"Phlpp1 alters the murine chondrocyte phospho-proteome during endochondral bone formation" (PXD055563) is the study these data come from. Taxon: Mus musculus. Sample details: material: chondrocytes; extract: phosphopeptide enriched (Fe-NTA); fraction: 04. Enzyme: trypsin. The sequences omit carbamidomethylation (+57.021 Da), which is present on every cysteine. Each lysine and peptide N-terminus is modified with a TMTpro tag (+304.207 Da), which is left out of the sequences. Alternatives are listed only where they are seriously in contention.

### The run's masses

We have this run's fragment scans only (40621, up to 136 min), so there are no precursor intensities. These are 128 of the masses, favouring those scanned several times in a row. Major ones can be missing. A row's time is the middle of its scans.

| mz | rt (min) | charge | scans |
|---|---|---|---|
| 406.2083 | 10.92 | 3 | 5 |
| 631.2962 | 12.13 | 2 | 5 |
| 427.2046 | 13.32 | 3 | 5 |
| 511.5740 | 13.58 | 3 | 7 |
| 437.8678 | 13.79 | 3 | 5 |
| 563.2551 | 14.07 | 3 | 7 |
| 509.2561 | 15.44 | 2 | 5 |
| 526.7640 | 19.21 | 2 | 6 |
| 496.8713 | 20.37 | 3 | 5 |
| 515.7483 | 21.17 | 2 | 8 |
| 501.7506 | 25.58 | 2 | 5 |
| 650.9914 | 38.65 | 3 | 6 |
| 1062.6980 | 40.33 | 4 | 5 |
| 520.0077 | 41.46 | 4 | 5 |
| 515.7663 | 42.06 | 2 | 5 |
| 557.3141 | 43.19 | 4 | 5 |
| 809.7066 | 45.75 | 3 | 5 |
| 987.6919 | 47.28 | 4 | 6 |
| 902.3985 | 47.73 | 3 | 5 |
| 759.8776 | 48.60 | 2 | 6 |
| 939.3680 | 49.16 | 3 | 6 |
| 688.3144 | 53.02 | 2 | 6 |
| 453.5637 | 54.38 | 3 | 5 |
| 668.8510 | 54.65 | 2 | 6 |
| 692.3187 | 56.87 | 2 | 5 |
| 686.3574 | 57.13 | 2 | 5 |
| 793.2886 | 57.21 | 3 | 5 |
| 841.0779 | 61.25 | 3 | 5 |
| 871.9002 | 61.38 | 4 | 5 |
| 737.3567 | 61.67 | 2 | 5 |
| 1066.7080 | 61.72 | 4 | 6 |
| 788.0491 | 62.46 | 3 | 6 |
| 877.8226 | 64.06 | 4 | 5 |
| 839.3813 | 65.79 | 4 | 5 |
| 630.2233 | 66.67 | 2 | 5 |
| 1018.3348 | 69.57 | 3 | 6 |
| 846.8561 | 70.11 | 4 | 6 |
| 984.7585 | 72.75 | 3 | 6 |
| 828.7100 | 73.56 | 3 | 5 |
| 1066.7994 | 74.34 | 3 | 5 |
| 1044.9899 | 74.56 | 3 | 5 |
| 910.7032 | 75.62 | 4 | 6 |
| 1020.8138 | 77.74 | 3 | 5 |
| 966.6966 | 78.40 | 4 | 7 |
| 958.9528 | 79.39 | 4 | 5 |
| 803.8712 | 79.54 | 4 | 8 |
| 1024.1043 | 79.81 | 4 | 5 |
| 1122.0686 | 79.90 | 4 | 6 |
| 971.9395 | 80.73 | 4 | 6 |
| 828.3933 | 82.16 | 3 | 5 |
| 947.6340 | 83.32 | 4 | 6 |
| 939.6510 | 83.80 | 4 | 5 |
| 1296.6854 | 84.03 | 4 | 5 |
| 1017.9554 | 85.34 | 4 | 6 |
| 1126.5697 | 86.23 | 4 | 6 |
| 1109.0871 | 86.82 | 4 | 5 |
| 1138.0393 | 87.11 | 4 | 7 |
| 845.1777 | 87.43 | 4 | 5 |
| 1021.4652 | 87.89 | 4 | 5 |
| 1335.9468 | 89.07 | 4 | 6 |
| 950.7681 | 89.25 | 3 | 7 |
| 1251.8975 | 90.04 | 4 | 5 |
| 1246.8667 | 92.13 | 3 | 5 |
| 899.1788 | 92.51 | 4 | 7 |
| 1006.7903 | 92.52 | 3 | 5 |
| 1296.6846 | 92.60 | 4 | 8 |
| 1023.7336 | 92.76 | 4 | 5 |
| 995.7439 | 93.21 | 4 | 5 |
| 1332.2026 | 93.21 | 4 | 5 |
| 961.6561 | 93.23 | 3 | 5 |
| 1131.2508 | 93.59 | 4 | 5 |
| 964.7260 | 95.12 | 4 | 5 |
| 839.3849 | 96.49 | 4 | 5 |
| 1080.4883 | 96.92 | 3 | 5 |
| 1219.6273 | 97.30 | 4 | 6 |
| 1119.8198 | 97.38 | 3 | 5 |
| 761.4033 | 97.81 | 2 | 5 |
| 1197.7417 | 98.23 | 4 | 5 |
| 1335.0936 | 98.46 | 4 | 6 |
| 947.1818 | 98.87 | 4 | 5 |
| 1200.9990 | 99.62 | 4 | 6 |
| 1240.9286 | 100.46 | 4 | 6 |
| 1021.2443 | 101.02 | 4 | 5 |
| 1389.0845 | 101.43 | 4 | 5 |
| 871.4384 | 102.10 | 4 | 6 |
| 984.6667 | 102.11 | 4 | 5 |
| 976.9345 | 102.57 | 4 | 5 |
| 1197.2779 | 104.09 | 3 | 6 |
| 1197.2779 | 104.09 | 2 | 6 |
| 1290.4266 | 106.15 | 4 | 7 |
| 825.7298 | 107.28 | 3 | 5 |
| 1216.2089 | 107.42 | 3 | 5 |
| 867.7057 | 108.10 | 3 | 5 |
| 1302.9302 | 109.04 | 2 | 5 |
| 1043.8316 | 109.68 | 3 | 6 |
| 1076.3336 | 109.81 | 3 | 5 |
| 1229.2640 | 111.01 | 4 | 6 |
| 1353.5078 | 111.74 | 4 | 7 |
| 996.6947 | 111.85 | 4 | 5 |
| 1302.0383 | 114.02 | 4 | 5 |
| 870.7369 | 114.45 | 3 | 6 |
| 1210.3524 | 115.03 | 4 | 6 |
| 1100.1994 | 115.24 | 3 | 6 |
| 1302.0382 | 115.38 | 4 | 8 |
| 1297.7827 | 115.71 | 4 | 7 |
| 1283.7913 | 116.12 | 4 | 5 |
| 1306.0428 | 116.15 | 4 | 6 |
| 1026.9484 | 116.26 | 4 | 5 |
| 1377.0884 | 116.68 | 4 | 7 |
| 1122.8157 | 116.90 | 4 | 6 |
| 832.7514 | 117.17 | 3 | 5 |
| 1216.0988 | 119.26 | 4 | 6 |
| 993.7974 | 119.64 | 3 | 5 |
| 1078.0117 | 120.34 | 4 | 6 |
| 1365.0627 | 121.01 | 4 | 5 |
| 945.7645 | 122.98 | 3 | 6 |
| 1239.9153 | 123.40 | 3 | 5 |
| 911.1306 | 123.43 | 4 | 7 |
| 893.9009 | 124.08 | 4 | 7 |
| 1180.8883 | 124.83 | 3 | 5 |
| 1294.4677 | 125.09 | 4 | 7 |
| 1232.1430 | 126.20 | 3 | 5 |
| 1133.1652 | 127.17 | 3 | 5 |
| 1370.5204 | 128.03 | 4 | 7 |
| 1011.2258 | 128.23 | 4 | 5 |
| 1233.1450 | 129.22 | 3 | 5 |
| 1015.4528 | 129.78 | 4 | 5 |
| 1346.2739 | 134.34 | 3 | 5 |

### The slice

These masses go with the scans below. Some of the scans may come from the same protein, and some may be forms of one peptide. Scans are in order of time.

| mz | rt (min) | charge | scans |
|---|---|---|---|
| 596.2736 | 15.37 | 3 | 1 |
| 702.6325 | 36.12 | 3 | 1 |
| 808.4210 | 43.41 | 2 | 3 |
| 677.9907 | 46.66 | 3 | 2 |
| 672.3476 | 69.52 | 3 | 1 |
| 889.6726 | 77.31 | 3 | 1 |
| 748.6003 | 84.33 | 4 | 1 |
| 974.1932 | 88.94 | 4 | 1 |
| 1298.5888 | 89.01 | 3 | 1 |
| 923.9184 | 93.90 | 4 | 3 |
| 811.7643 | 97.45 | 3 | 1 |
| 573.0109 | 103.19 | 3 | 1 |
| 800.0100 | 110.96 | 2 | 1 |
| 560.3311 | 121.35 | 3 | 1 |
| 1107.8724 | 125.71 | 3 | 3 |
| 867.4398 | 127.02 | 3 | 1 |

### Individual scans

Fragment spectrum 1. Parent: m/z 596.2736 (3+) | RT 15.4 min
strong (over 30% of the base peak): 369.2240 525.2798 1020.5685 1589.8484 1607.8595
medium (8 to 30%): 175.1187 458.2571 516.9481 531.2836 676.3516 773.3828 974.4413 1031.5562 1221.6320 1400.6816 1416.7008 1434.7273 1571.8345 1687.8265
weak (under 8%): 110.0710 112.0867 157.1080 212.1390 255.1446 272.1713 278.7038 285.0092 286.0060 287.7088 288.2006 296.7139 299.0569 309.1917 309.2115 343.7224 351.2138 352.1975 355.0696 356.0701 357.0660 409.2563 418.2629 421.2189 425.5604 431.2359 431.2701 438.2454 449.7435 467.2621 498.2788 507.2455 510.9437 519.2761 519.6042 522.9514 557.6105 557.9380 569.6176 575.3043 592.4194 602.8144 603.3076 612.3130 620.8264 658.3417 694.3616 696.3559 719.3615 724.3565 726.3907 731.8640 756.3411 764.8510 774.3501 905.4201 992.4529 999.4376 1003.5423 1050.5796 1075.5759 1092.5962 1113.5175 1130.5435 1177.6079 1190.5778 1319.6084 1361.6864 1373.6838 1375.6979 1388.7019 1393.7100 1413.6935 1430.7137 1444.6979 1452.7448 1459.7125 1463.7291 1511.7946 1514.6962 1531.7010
Peaks accounted for: 175.1187 (y1 +R); 272.1713 (y2 +P); 369.2240 (y3 +P); 309.2115 (b2++ +RR); 421.2189 (b4++ +S(+79.97)G); 507.2455 (b6++ +GD); 157.1080 (y1-H2O); 255.1446 (y2-NH3); 351.2138 (y3-H2O); 352.1975 (y3-NH3); 438.2454 (y4-H3PO4); 575.3043 (y5-H3PO4); 676.3516 (y6-H3PO4); 905.4201 (y9-H3PO4); 343.7224 (b3-H3PO4++); 458.2571 (b6-H3PO4++); 110.0710 (immonium H); 112.0867 (immonium R-NH3)
Suggested sequence: RRS(+79.97)GGDTHS(+79.97)PPR (confidence 0.98)

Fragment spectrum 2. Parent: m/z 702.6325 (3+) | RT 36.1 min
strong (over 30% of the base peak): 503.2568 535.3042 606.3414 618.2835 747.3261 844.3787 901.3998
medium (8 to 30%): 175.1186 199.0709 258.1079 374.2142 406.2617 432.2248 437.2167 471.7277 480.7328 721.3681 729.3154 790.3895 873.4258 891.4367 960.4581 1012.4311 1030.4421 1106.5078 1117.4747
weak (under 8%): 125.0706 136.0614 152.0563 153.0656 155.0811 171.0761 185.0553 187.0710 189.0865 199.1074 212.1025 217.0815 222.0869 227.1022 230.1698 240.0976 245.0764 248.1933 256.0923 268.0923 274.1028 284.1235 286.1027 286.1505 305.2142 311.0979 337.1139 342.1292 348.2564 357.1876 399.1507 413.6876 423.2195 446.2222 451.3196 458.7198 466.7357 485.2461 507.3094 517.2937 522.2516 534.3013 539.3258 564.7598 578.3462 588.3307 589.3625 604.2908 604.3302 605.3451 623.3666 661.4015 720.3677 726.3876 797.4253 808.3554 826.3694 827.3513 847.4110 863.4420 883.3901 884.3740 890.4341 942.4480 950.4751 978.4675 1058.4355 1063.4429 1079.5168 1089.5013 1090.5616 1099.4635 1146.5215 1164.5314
Peaks accounted for: 175.1186 (y1 +R); 374.2142 (y3 +AQ); 503.2568 (y4 +E); 618.2835 (y5 +D); 747.3261 (y6 +E); 844.3787 (y7 +P); 901.3998 (y8 +G); 1030.4421 (y9 +E); 1117.4747 (y10 +S); 406.2617 (b1 +T); 535.3042 (b2 +E); 606.3414 (b3 +A); 721.3681 (b4 +D); 286.1505 (y2-NH3); 357.1876 (y3-NH3); 485.2461 (y4-H2O); 729.3154 (y6-H2O); 826.3694 (y7-H2O); 827.3513 (y7-NH3); 413.6876 (y7-H2O++); 883.3901 (y8-H2O); 884.3740 (y8-NH3); 1012.4311 (y9-H2O); 1099.4635 (y10-H2O); 517.2937 (b2-H2O); 588.3307 (b3-H2O); 790.3895 (b5-H3PO4); 891.4367 (b6-H3PO4); 978.4675 (b7-H3PO4); 1058.4355 (b7-H2O); 1164.5314 (b9-H3PO4); 507.3094 (a2); 578.3462 (a3); 155.0811 (internal GP); 171.0761 (internal TS-H2O); 187.0710 (internal AD); 189.0865 (internal TS); 199.0709 (internal SE-H2O); 199.1074 (internal PE-CO); 217.0815 (internal SE); 227.1022 (internal PE); 245.0764 (internal ED); 256.0923 (internal SEG-H2O); 274.1028 (internal SEG); 284.1235 (internal EGP); 342.1292 (internal PED); 399.1507 (internal GPED); 305.2142 (tag ion)
Suggested sequence: TEADS(+79.97)TSEGPEDEAQR (confidence 0.95)

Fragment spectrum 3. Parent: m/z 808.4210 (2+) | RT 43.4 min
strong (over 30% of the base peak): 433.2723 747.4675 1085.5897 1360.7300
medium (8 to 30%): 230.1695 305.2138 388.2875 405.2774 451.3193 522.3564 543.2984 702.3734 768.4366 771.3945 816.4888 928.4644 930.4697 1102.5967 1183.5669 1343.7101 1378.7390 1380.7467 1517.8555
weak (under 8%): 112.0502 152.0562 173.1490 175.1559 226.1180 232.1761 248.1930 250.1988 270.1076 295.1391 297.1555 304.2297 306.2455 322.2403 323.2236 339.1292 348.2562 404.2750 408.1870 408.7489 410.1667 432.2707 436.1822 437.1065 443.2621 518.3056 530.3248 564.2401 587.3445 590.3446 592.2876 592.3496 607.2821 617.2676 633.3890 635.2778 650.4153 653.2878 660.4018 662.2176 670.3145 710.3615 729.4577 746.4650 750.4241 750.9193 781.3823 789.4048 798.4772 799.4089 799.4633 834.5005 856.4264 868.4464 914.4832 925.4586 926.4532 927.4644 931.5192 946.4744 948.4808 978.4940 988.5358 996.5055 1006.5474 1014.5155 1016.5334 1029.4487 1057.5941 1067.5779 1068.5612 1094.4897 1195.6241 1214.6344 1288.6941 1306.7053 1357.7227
Peaks accounted for: 451.3193 (y1 +K); 522.3564 (y2 +A); 650.4153 (y3 +Q); 747.4675 (y4 +P); 1183.5669 (y8); 592.2876 (y8++); 433.2723 (b1 +Q); 530.3248 (b2 +P); 587.3445 (b3 +G); 702.3734 (b4 +D); 1094.4897 (b7 +S(+79.97)PQ); 633.3890 (y3-NH3); 729.4577 (y4-H2O); 816.4888 (y5-H3PO4); 408.7489 (y5-H3PO4++); 931.5192 (y6-H3PO4); 988.5358 (y7-H3PO4); 1085.5897 (y8-H3PO4); 543.2984 (y8-H3PO4++); 771.3945 (b5-H3PO4); 868.4464 (b6-H3PO4); 996.5055 (b7-H3PO4); 405.2774 (a1); 799.4089 (precursor-H2O++); 226.1180 (internal PQ); 270.1076 (internal PGD); 297.1555 (internal PQA); 437.1065 (internal PGDS(+79.97)); 662.2176 (internal PGDS(+79.97)PQ); 305.2138 (tag ion)
Suggested sequence: QPGDS(+79.97)PQAK (confidence 0.99)

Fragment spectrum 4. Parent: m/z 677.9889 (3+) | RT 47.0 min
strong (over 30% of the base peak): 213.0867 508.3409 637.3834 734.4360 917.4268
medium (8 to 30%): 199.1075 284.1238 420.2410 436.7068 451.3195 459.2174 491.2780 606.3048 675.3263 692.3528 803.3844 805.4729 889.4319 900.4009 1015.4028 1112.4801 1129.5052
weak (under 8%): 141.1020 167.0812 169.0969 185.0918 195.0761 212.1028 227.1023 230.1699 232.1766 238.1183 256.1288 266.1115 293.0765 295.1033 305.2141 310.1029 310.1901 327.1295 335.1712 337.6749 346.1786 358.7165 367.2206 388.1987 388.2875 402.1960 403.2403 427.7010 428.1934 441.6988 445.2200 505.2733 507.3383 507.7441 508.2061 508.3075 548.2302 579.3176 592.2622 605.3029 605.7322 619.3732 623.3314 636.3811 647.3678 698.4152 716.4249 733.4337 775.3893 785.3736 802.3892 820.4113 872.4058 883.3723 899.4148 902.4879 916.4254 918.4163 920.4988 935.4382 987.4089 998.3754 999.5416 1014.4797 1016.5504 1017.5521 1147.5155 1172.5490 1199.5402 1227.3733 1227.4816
Peaks accounted for: 451.3195 (y1 +K); 508.3409 (y2 +G); 637.3834 (y3 +E); 734.4360 (y4 +P); 805.4729 (y5 +A); 403.2403 (y5++); 920.4988 (y6 +D); 1017.5521 (y7 +P); 420.2410 (b1 +D); 491.2780 (b2 +A); 606.3048 (b3 +D); 1015.4028 (b6 +S(+79.97)QN); 1227.4816 (b8 +PD); 619.3732 (y3-H2O); 310.1901 (y3-H2O++); 716.4249 (y4-H2O); 358.7165 (y4-H2O++); 902.4879 (y6-H2O); 999.5416 (y7-H2O); 675.3263 (b4-H3PO4); 803.3844 (b5-H3PO4); 917.4268 (b6-H3PO4); 998.3754 (b6-NH3); 1014.4797 (b7-H3PO4); 1129.5052 (b8-H3PO4); 987.4089 (a6); 141.1020 (internal AP-CO); 169.0969 (internal AP); 185.0918 (internal PD-CO); 199.1075 (internal PE-CO); 212.1028 (internal NP); 213.0867 (internal PD); 227.1023 (internal PE); 284.1238 (internal PDA); 327.1295 (internal NPD); 305.2141 (tag ion)
Suggested sequence: DADS(+79.97)QNPDAPEGK (confidence 0.99)

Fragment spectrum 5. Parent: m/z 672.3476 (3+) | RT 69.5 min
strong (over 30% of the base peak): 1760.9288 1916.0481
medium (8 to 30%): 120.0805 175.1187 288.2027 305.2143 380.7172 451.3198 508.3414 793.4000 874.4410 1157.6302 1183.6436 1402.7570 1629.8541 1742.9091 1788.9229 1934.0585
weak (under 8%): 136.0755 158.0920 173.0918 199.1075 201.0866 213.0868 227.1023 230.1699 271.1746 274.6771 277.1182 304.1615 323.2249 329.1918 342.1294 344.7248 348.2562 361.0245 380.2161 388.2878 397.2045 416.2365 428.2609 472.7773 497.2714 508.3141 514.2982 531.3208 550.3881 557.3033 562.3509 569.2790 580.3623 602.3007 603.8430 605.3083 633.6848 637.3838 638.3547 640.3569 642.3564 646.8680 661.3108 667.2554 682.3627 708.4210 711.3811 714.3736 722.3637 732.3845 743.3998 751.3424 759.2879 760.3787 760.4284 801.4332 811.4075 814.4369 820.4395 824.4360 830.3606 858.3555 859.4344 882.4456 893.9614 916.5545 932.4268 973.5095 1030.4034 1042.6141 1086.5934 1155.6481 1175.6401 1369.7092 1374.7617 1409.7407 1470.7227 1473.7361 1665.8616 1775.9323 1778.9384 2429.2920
Peaks accounted for: 175.1187 (y1 +R); 288.2027 (y2 +I); 514.2982 (y4 +PE); 642.3564 (y5 +Q); 274.6771 (b2++ +SR); 760.4284 (b4 +PD); 380.7172 (b4++); 416.2365 (b5++ +A); 472.7773 (b6++ +L); 603.8430 (b8++ +VY); 158.0920 (y1-NH3); 271.1746 (y2-NH3); 497.2714 (y4-NH3); 711.3811 (y6-H3PO4); 874.4410 (y7-H3PO4); 973.5095 (y8-H3PO4); 1086.5934 (y9-H3PO4); 1157.6302 (y10-H3PO4); 1369.7092 (y12-H3PO4); 531.3208 (b2-NH3); 743.3998 (b4-NH3); 814.4369 (b5-NH3); 638.3547 (b9-H3PO4++); 1629.8541 (b12-H3PO4); 397.2045 (internal PDAL); 136.0755 (immonium Y); 305.2143 (tag ion)
Suggested sequence: SRPDALVYS(+79.97)QPEIR (confidence 0.99)

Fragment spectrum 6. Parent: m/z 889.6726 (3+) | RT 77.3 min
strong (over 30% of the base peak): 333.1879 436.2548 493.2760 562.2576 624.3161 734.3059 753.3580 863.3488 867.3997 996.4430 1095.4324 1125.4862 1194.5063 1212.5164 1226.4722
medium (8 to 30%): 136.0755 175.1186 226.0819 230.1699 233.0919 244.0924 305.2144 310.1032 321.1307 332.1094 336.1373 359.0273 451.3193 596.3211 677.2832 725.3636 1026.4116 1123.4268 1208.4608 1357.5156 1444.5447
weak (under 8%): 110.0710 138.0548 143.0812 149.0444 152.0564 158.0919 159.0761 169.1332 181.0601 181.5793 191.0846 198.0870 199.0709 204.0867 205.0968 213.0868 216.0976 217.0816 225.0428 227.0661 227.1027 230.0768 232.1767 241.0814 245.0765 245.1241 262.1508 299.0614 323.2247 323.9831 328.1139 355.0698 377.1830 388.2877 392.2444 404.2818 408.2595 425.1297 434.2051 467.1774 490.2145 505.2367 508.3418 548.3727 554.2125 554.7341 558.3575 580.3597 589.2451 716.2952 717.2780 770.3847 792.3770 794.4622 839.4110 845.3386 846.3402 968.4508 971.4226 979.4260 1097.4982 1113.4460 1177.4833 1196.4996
Peaks accounted for: 175.1186 (y1 +R); 262.1508 (y2 +S); 333.1879 (y3 +A); 505.2367 (y5 +GD); 562.2576 (y6 +G); 677.2832 (y7 +D); 734.3059 (y8 +G); 863.3488 (y9 +E); 1026.4116 (y10 +Y); 436.2548 (b1 +M); 493.2760 (b2 +G); 624.3161 (b3 +M); 753.3580 (b4 +E); 867.3997 (b5 +N); 996.4430 (b6 +E); 1125.4862 (b7 +E); 1212.5164 (b8 +S); 158.0919 (y1-NH3); 245.1241 (y2-NH3); 216.0976 (y4-NH3++); 716.2952 (y8-H2O); 717.2780 (y8-NH3); 845.3386 (y9-H2O); 1095.4324 (y11-H3PO4); 1226.4722 (y12-H3PO4); 1357.5156 (y13-H3PO4); 1444.5447 (y14-H3PO4); 979.4260 (b6-NH3); 1194.5063 (b8-H2O); 408.2595 (a1); 596.3211 (a3); 725.3636 (a4); 839.4110 (a5); 968.4508 (a6); 1097.4982 (a7); 159.0761 (internal AS); 199.0709 (internal ES-H2O); 217.0816 (internal ES); 226.0819 (internal EN-H2O); 230.0768 (internal GDG); 244.0924 (internal EN); 136.0755 (immonium Y); 305.2144 (tag ion)
Suggested sequence: MGMENEESMMS(+79.97)YEGDGGDASR (confidence 0.99)

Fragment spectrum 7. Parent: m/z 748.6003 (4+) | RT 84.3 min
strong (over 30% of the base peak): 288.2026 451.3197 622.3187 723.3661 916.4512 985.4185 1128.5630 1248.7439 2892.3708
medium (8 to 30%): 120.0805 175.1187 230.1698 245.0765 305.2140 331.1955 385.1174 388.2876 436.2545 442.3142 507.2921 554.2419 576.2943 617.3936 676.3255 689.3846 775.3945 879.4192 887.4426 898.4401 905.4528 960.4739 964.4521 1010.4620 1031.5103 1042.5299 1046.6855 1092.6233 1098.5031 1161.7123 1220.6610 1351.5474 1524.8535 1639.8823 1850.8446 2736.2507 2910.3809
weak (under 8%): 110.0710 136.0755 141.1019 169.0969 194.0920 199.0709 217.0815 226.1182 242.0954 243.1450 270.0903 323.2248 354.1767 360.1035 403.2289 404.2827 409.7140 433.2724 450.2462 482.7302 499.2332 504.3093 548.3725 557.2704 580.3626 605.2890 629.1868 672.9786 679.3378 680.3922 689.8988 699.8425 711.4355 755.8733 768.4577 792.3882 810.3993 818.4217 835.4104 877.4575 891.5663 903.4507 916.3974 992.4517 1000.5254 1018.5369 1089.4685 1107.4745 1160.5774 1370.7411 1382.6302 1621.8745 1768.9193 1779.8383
Peaks accounted for: 451.3197 (y1 +K); 442.3142 (y2++ +K); 1046.6855 (y3 +Y); 1161.7123 (y4 +D); 1248.7439 (y5 +S); 1524.8535 (y7 +FE); 1639.8823 (y8 +D); 1768.9193 (y9 +E); 436.2545 (b1 +M); 507.2921 (b2 +A); 622.3187 (b3 +D); 723.3661 (b4 +T); 810.3993 (b5 +S); 680.3922 (y6-H2O++); 1621.8745 (y8-H2O); 792.3882 (b5-H2O); 879.4192 (b6-H3PO4); 1010.4620 (b7-H3PO4); 360.1035 (internal DED); 120.0805 (immonium F); 136.0755 (immonium Y); 305.2140 (tag ion)
Suggested sequence: MADTSS(+79.97)MDEDFESDYKK (confidence 0.90) / MADTS(+79.97)SMDEDFESDYKK (confidence 0.05)
Likely interfering peptide: DDNSVELTVAEGPYK, 3+, precursor 749.07. Ions: 711.4355 (y3); 768.4577 (y4); 835.4104 (b5); 964.4521 (b6)

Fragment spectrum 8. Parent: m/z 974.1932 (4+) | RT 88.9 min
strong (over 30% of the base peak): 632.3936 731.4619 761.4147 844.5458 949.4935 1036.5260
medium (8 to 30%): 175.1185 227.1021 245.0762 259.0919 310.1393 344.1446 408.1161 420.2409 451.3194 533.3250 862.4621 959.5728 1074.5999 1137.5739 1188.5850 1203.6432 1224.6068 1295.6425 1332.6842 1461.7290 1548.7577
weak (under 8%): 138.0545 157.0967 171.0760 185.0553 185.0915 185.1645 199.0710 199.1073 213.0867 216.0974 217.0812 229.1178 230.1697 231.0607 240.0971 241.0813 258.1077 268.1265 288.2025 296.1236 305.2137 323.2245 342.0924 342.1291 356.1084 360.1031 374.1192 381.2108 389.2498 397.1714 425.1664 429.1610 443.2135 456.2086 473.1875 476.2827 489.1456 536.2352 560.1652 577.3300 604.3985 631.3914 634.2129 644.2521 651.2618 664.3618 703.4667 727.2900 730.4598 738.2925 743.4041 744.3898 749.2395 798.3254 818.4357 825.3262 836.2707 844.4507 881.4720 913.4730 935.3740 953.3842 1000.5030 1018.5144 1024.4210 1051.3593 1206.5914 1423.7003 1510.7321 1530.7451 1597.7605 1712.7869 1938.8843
Peaks accounted for: 175.1185 (y1 +R); 288.2025 (y2 +I); 389.2498 (y3 +T); 476.2827 (y4 +S); 577.3300 (y5 +T); 664.3618 (y6 +S); 761.4147 (y7 +P); 381.2108 (y7++); 862.4621 (y8 +T); 949.4935 (y9 +S); 1036.5260 (y10 +S); 1137.5739 (y11 +T); 1224.6068 (y12 +S); 1295.6425 (y13 +A); 1423.7003 (y14 +Q); 1510.7321 (y15 +S); 1597.7605 (y16 +S); 1712.7869 (y17 +D); 1938.8843 (y19 +PE); 420.2409 (b1 +D); 533.3250 (b2 +L); 632.3936 (b3 +V); 731.4619 (b4 +V); 844.5458 (b5 +I); 959.5728 (b6 +D); 1074.5999 (b7 +D); 1203.6432 (b8 +E); 1332.6842 (b9 +E); 1461.7290 (b10 +E); 1548.7577 (b11 +S); 743.4041 (y7-H2O); 744.3898 (y7-NH3); 844.4507 (y8-H2O); 1018.5144 (y10-H2O); 1206.5914 (y12-H2O); 1530.7451 (b11-H2O); 604.3985 (a3); 703.4667 (a4); 157.0967 (internal SP-CO); 185.0915 (internal SP); 199.0710 (internal ES-H2O); 199.1073 (internal TP); 216.0974 (internal SQ); 217.0812 (internal ES); 227.1021 (internal PE); 229.1178 (internal ID); 231.0607 (internal DD); 241.0813 (internal EE-H2O); 245.0762 (internal DE); 259.0919 (internal EE); 342.0924 (internal DDE-H2O); 342.1291 (internal PED); 344.1446 (internal IDD); 356.1084 (internal DEE-H2O); 360.1031 (internal DDE); 374.1192 (internal DEE); 408.1161 (internal PET(+79.97)); 429.1610 (internal PEDS); 443.2135 (internal VIDD); 473.1875 (internal IDDE); 489.1456 (internal DDEE); 634.2129 (internal PET(+79.97)PE); 644.2521 (internal PEDSSQ); 749.2395 (internal PET(+79.97)PED); 305.2137 (tag ion)
Suggested sequence: DLVVIDDEEESPET(+79.97)PEDSSQASTSSTPSTSTIR (confidence 0.85) / DLVVIDDEEES(+79.97)PETPEDSSQASTSSTPSTSTIR (confidence 0.10)

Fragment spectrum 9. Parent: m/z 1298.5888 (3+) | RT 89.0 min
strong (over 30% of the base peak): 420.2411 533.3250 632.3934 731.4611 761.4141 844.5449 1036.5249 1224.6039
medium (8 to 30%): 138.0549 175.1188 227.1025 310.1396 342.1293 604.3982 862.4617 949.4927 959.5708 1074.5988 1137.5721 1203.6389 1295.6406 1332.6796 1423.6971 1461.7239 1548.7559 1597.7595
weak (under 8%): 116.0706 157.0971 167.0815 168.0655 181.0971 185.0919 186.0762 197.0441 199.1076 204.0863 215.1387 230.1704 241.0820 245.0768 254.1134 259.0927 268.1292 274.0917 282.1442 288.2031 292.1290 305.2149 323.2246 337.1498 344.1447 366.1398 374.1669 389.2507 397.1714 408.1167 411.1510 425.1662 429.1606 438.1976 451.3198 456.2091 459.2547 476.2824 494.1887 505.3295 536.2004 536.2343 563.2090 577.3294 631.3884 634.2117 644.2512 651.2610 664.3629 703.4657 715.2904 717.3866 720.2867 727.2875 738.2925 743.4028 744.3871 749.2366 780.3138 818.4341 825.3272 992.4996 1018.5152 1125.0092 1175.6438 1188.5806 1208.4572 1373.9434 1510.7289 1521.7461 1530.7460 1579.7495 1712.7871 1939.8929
Same neutral mass as scan 8, in a different charge state and at about the same time. The peaks in common include scan 8's y10, y11, y12, y13, y14, y15, y16 and y17.
Peaks accounted for: 175.1188 (y1 +R); 288.2031 (y2 +I); 389.2507 (y3 +T); 476.2824 (y4 +S); 577.3294 (y5 +T); 664.3629 (y6 +S); 761.4141 (y7 +P); 862.4617 (y8 +T); 949.4927 (y9 +S); 1036.5249 (y10 +S); 1137.5721 (y11 +T); 1224.6039 (y12 +S); 1295.6406 (y13 +A); 1423.6971 (y14 +Q); 1510.7289 (y15 +S); 1597.7595 (y16 +S); 1712.7871 (y17 +D); 420.2411 (b1 +D); 533.3250 (b2 +L); 632.3934 (b3 +V); 731.4611 (b4 +V); 844.5449 (b5 +I); 959.5708 (b6 +D); 1074.5988 (b7 +D); 1203.6389 (b8 +E); 1332.6796 (b9 +E); 1461.7239 (b10 +E); 1548.7559 (b11 +S); 459.2547 (y4-NH3); 743.4028 (y7-H2O); 744.3871 (y7-NH3); 1018.5152 (y10-H2O); 1579.7495 (y16-H2O); 1530.7460 (b11-H2O); 505.3295 (a2); 604.3982 (a3); 703.4657 (a4); 1175.6438 (a8); 157.0971 (internal SP-CO); 167.0815 (internal SP-H2O); 181.0971 (internal TP-H2O); 185.0919 (internal SP); 199.1076 (internal TP); 215.1387 (internal TI); 227.1025 (internal PE); 241.0820 (internal EE-H2O); 245.0768 (internal DE); 259.0927 (internal EE); 342.1293 (internal PED); 344.1447 (internal IDD); 374.1669 (internal SSQA); 408.1167 (internal PET(+79.97)); 429.1606 (internal PEDS); 634.2117 (internal PET(+79.97)PE); 644.2512 (internal PEDSSQ); 749.2366 (internal PET(+79.97)PED); 305.2149 (tag ion)
Suggested sequence: DLVVIDDEEESPET(+79.97)PEDSSQASTSSTPSTSTIR (confidence 0.90) / DLVVIDDEEES(+79.97)PETPEDSSQASTSSTPSTSTIR (confidence 0.05)

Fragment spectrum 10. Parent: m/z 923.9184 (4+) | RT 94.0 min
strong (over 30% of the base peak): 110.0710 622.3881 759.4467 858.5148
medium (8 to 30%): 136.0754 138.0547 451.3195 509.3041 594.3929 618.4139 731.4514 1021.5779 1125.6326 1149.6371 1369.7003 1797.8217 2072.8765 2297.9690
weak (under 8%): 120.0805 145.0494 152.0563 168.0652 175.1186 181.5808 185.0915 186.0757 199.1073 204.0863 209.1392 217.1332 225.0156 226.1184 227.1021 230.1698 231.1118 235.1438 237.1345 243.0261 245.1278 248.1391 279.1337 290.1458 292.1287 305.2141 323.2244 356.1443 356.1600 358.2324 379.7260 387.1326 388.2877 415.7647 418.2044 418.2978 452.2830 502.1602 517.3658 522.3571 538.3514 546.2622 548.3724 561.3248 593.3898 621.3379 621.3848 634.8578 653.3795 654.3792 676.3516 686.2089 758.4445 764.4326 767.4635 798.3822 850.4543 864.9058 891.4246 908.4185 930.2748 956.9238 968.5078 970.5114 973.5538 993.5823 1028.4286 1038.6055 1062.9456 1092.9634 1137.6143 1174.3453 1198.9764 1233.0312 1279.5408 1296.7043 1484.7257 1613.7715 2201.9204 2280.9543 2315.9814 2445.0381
Peaks accounted for: 175.1186 (y1 +R); 290.1458 (y2 +D); 418.2044 (y3 +Q); 546.2622 (y4 +Q); 1125.6326 (y6 +FK); 1369.7003 (y8 +ED); 1484.7257 (y9 +D); 1613.7715 (y10 +E); 864.9058 (y11++ +D); 1198.9764 (y16++); 452.2830 (b1 +F); 509.3041 (b2 +G); 622.3881 (b3 +I); 759.4467 (b4 +H); 858.5148 (b5 +V); 1021.5779 (b6 +Y); 1149.6371 (b7 +Q); 1296.7043 (b8 +F); 676.3516 (y8-H2O++); 798.3822 (y10-H2O++); 1797.8217 (y12-H3PO4); 956.9238 (y13-H3PO4++); 2072.8765 (y14-H3PO4); 2201.9204 (y15-H3PO4); 594.3929 (a3); 731.4514 (a4); 993.5823 (a6); 199.1073 (internal PE-CO); 209.1392 (internal HV-CO); 217.1332 (internal FP-CO); 227.1021 (internal PE); 237.1345 (internal HV); 245.1278 (internal FP); 292.1287 (internal YQ); 387.1326 (internal PEC); 502.1602 (internal PECD); 110.0710 (immonium H); 120.0805 (immonium F); 136.0754 (immonium Y); 305.2141 (tag ion)
Suggested sequence: FGIHVYQFPECDS(+79.97)DEDEDFKQQDR (confidence 0.99)

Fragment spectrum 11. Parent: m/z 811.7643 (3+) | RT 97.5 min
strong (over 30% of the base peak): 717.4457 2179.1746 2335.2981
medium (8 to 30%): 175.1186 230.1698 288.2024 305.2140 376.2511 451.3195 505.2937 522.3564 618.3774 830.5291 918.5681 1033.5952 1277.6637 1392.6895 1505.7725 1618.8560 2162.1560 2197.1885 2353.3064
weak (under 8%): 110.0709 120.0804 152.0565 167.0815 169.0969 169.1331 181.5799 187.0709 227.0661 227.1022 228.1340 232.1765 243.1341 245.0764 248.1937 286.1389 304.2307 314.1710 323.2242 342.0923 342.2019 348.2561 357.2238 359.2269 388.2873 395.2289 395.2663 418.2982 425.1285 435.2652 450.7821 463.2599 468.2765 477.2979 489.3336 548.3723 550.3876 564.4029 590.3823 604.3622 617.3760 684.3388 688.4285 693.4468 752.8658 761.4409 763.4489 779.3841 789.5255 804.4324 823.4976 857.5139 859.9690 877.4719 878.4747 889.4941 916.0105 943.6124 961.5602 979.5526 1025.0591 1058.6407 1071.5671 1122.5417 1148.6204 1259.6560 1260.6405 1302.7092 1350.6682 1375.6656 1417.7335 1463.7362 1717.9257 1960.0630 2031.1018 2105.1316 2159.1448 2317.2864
Peaks accounted for: 175.1186 (y1 +R); 288.2024 (y2 +L); 376.2511 (b1 +A); 505.2937 (b2 +E); 618.3774 (b3 +L); 717.4457 (b4 +V); 830.5291 (b5 +L); 943.6124 (b6 +I); 1058.6407 (b7 +D); 1302.7092 (b9 +ED); 1417.7335 (b10 +D); 357.2238 (y3-H3PO4); 789.5255 (y4-H3PO4); 395.2663 (y4-H3PO4++); 918.5681 (y5-H3PO4); 1033.5952 (y6-H3PO4); 1148.6204 (y7-H3PO4); 1277.6637 (y8-H3PO4); 1392.6895 (y9-H3PO4); 1505.7725 (y10-H3PO4); 1618.8560 (y11-H3PO4); 1717.9257 (y12-H3PO4); 916.0105 (y13-H3PO4++); 1960.0630 (y14-H3PO4); 348.2561 (a1); 477.2979 (a2); 590.3823 (a3); 227.0661 (internal DE-H2O); 243.1341 (internal EL); 245.0764 (internal DE); 342.2019 (internal ELV); 305.2140 (tag ion)
Suggested sequence: AELVLIDEDDEKS(+79.97)LR (confidence 0.99)

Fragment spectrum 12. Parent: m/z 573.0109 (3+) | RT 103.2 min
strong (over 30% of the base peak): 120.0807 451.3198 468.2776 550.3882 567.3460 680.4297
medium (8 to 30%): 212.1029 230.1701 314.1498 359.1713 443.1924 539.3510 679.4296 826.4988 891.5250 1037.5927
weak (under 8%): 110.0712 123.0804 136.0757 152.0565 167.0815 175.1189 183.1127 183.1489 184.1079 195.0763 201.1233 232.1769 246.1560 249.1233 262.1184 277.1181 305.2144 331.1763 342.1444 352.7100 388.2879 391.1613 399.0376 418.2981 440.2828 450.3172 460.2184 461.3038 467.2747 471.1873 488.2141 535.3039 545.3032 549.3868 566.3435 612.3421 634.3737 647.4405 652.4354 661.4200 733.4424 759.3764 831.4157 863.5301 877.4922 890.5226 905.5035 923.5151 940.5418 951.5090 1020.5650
Peaks accounted for: 451.3198 (y1 +K); 550.3882 (y2 +V); 679.4296 (y3 +E); 826.4988 (y4 +F); 940.5418 (y5 +N); 1037.5927 (y6 +P); 468.2776 (b1 +Y); 567.3460 (b2 +V); 680.4297 (b3 +L); 891.5250 (b5 +PN); 661.4200 (y3-H2O); 923.5151 (y5-NH3); 440.2828 (a1); 539.3510 (a2); 652.4354 (a3); 863.5301 (a5); 184.1079 (internal PN-CO); 212.1029 (internal PN); 249.1233 (internal FE-CO); 262.1184 (internal NF); 277.1181 (internal FE); 359.1713 (internal PNF); 391.1613 (internal NFE); 488.2141 (internal PNFE); 120.0807 (immonium F); 136.0757 (immonium Y); 305.2144 (tag ion)
Suggested sequence: YVLPNFEVK (confidence 0.99)

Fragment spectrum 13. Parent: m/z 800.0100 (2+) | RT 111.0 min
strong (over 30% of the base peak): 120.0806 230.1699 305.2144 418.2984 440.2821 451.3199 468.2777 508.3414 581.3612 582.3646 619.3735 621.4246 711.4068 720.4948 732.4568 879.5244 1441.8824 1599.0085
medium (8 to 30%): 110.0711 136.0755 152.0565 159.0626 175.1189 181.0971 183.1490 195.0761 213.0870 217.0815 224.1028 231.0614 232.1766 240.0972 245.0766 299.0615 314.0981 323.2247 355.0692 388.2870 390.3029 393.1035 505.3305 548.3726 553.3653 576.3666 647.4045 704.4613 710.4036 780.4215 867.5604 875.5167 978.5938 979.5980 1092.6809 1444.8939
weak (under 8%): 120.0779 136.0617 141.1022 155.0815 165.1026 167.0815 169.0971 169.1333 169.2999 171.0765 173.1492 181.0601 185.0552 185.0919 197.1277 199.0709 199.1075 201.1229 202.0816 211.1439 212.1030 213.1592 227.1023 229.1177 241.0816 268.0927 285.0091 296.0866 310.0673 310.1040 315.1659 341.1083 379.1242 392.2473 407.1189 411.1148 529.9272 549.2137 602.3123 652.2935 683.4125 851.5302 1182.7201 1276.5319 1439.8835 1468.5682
Peaks accounted for: 451.3199 (y1 +K); 508.3414 (y2 +G); 621.4246 (y3 +I); 720.4948 (y4 +V); 867.5604 (y5 +F); 418.2984 (b1 +L); 505.3305 (b2 +S); 619.3735 (b3 +N); 732.4568 (b4 +I); 879.5244 (b5 +F); 978.5938 (b6 +V); 582.3646 (y8-H2O++); 390.3029 (a1); 704.4613 (a4); 851.5302 (a5); 1599.0085 (precursor); 315.1659 (internal SNI); 120.0806 (immonium F); 305.2144 (tag ion); 979.5980 (b6 isotope)
Suggested sequence: LSNIFVIGK (confidence 0.99)

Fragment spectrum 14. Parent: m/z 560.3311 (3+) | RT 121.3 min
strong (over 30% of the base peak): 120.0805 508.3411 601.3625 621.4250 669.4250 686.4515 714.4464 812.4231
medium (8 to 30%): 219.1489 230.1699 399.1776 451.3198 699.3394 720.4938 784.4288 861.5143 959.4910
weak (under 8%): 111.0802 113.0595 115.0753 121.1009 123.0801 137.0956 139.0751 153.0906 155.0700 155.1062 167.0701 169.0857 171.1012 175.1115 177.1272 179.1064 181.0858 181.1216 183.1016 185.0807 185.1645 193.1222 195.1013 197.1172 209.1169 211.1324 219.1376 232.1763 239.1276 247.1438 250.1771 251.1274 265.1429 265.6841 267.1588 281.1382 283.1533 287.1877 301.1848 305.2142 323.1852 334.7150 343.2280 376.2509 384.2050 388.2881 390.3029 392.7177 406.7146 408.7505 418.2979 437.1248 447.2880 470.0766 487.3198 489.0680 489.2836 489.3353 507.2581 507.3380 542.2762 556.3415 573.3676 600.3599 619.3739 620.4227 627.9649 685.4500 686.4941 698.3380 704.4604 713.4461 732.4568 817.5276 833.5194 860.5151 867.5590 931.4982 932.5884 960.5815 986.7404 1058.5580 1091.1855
Relative to scan 13, this peptide measures about 79.97 Da heavier. Recurring here: scan 13's b1, y1, y2, y3, y4 and y5. Moved by the same mass: that scan's b3 to 699.3394, b4 to 812.4231, b5 to 959.4910, b6 to 1058.5580.
Peaks accounted for: 451.3198 (y1 +K); 508.3411 (y2 +G); 621.4250 (y3 +I); 720.4938 (y4 +V); 867.5590 (y5 +F); 418.2979 (b1 +L); 699.3394 (b3 +S(+79.97)N); 812.4231 (b4 +I); 959.4910 (b5 +F); 1058.5580 (b6 +V); 487.3198 (b2-H3PO4); 601.3625 (b3-H3PO4); 714.4464 (b4-H3PO4); 861.5143 (b5-H3PO4); 960.5815 (b6-H3PO4); 390.3029 (a1); 784.4288 (a4); 931.4982 (a5); 219.1489 (internal FV-CO); 247.1438 (internal FV); 120.0805 (immonium F); 305.2142 (tag ion)
Suggested sequence: LS(+79.97)NIFVIGK (confidence 0.99)

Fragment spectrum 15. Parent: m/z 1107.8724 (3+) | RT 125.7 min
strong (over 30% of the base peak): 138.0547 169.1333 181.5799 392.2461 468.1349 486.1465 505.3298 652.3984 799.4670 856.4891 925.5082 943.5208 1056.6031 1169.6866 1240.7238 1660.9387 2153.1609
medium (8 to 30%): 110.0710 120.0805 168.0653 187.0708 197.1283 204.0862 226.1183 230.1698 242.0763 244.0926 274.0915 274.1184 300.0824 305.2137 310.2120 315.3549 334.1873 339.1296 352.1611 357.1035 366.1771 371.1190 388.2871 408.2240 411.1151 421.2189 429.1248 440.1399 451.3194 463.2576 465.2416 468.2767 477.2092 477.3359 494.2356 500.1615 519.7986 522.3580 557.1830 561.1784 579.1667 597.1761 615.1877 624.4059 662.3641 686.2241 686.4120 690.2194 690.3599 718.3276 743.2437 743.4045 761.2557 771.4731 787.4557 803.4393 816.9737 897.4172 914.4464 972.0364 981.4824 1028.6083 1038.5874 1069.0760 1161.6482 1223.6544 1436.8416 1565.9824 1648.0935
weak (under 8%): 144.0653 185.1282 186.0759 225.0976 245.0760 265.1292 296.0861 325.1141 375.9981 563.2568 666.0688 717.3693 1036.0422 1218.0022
Peaks accounted for: 392.2461 (b1 +S); 505.3298 (b2 +L); 652.3984 (b3 +F); 799.4670 (b4 +F); 856.4891 (b5 +G); 943.5208 (b6 +S); 1056.6031 (b7 +I); 1169.6866 (b8 +L); 1240.7238 (b9 +A); 1436.8416 (b11 +PV); 787.4557 (b12++ +H); 1660.9387 (b13 +S); 972.0364 (b16++ +PQG); 187.0708 (y2-H2O); 244.0926 (y3-H2O); 561.1784 (y6-H3PO4); 690.2194 (y7-H3PO4); 761.2557 (y8-H3PO4); 925.5082 (b6-H2O); 1038.5874 (b7-H2O); 1069.0760 (b18-NH3++); 477.3359 (a2); 624.4059 (a3); 771.4731 (a4); 1028.6083 (a7); 169.1333 (internal PV-CO); 185.1282 (internal LA); 197.1283 (internal PV); 225.0976 (internal HS); 226.1183 (internal PQ); 245.0760 (internal ED); 310.2120 (internal PVL); 334.1873 (internal PVH); 366.1771 (internal GPNP); 408.2240 (internal PNPV); 421.2189 (internal PVHS); 494.2356 (internal PQGPN); 110.0710 (immonium H); 120.0805 (immonium F); 305.2137 (tag ion)
Suggested sequence: SLFFGSILAPVHSPQGPNPVLAEDS(+79.97)DGEG (confidence 0.98)

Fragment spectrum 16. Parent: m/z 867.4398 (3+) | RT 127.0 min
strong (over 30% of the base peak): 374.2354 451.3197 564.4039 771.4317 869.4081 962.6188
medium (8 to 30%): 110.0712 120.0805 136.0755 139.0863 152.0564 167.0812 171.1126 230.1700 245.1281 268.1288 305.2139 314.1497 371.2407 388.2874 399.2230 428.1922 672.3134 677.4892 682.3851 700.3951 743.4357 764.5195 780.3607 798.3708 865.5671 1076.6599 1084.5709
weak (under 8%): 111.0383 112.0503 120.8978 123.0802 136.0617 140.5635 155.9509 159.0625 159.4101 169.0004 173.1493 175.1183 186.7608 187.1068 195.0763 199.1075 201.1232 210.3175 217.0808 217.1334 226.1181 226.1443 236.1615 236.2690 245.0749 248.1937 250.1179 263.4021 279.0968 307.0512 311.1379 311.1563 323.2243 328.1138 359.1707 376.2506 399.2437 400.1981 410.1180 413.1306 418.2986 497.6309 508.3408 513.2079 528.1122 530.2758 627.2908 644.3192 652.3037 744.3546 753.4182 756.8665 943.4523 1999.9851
Peaks accounted for: 451.3197 (y1 +K); 564.4039 (y2 +I); 677.4892 (y3 +L); 764.5195 (y4 +S); 865.5671 (y5 +T); 962.6188 (y6 +P); 1076.6599 (y7 +N); 798.3708 (b4); 869.4081 (b5 +A); 652.3037 (b3-H2O); 700.3951 (b4-H3PO4); 780.3607 (b4-H2O); 771.4317 (b5-H3PO4); 171.1126 (internal PT-CO); 199.1075 (internal PT); 201.1232 (internal SL); 217.1334 (internal PF-CO); 245.1281 (internal PF); 359.1707 (internal PFN); 399.2230 (internal PTSL); 120.0805 (immonium F); 305.2139 (tag ion)
Suggested sequence: S(+79.97)PTQAPFS(+79.97)PFNPTSLIK (confidence 0.99)

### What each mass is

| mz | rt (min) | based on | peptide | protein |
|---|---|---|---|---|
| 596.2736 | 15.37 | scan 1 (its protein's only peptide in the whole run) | RRS(+79.97)GGDTHS(+79.97)PPR | Srgap3 (rests on one peptide) |
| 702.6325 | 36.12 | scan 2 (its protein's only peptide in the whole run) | TEADS(+79.97)TSEGPEDEAQR | Inf2 (rests on one peptide) |
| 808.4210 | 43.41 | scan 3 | QPGDS(+79.97)PQAK | Eps8l2 |
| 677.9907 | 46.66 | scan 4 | DADS(+79.97)QNPDAPEGK | Copa |
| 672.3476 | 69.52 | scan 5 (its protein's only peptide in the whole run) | SRPDALVYS(+79.97)QPEIR | Ptpn21 (rests on one peptide) |
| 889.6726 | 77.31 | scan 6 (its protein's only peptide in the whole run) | MGMENEESMMS(+79.97)YEGDGGDASR | Taf1 (rests on one peptide) |
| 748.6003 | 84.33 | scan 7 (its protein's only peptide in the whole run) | MADTSS(+79.97)MDEDFESDYKK (site uncertain) | Usp32 (rests on one peptide) |
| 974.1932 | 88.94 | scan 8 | DLVVIDDEEESPET(+79.97)PEDSSQASTSSTPSTSTIR (site uncertain) | Elf4 |
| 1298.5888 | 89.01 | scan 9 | DLVVIDDEEESPET(+79.97)PEDSSQASTSSTPSTSTIR (site uncertain) | Elf4 |
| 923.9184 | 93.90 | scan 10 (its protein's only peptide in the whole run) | FGIHVYQFPECDS(+79.97)DEDEDFKQQDR | Septin5 (rests on one peptide) |
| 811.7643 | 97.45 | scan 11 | AELVLIDEDDEKS(+79.97)LR | Pakap |
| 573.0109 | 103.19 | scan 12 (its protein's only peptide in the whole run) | YVLPNFEVK | C4a (or a close relative) (rests on one peptide) |
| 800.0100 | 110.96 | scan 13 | LSNIFVIGK | Rps4x |
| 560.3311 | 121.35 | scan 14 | LS(+79.97)NIFVIGK | Rps4x |
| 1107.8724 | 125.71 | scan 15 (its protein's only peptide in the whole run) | SLFFGSILAPVHSPQGPNPVLAEDS(+79.97)DGEG | Rad9a (rests on one peptide) |
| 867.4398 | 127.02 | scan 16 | S(+79.97)PTQAPFS(+79.97)PFNPTSLIK | Elf4 |

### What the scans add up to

- Scans 8, 9 and 16: 2 peptides of ETS-related transcription factor Elf-4 (Elf4, Q9Z2U4). These scans cover residues 295-327 and 633-649 of its 655 residues.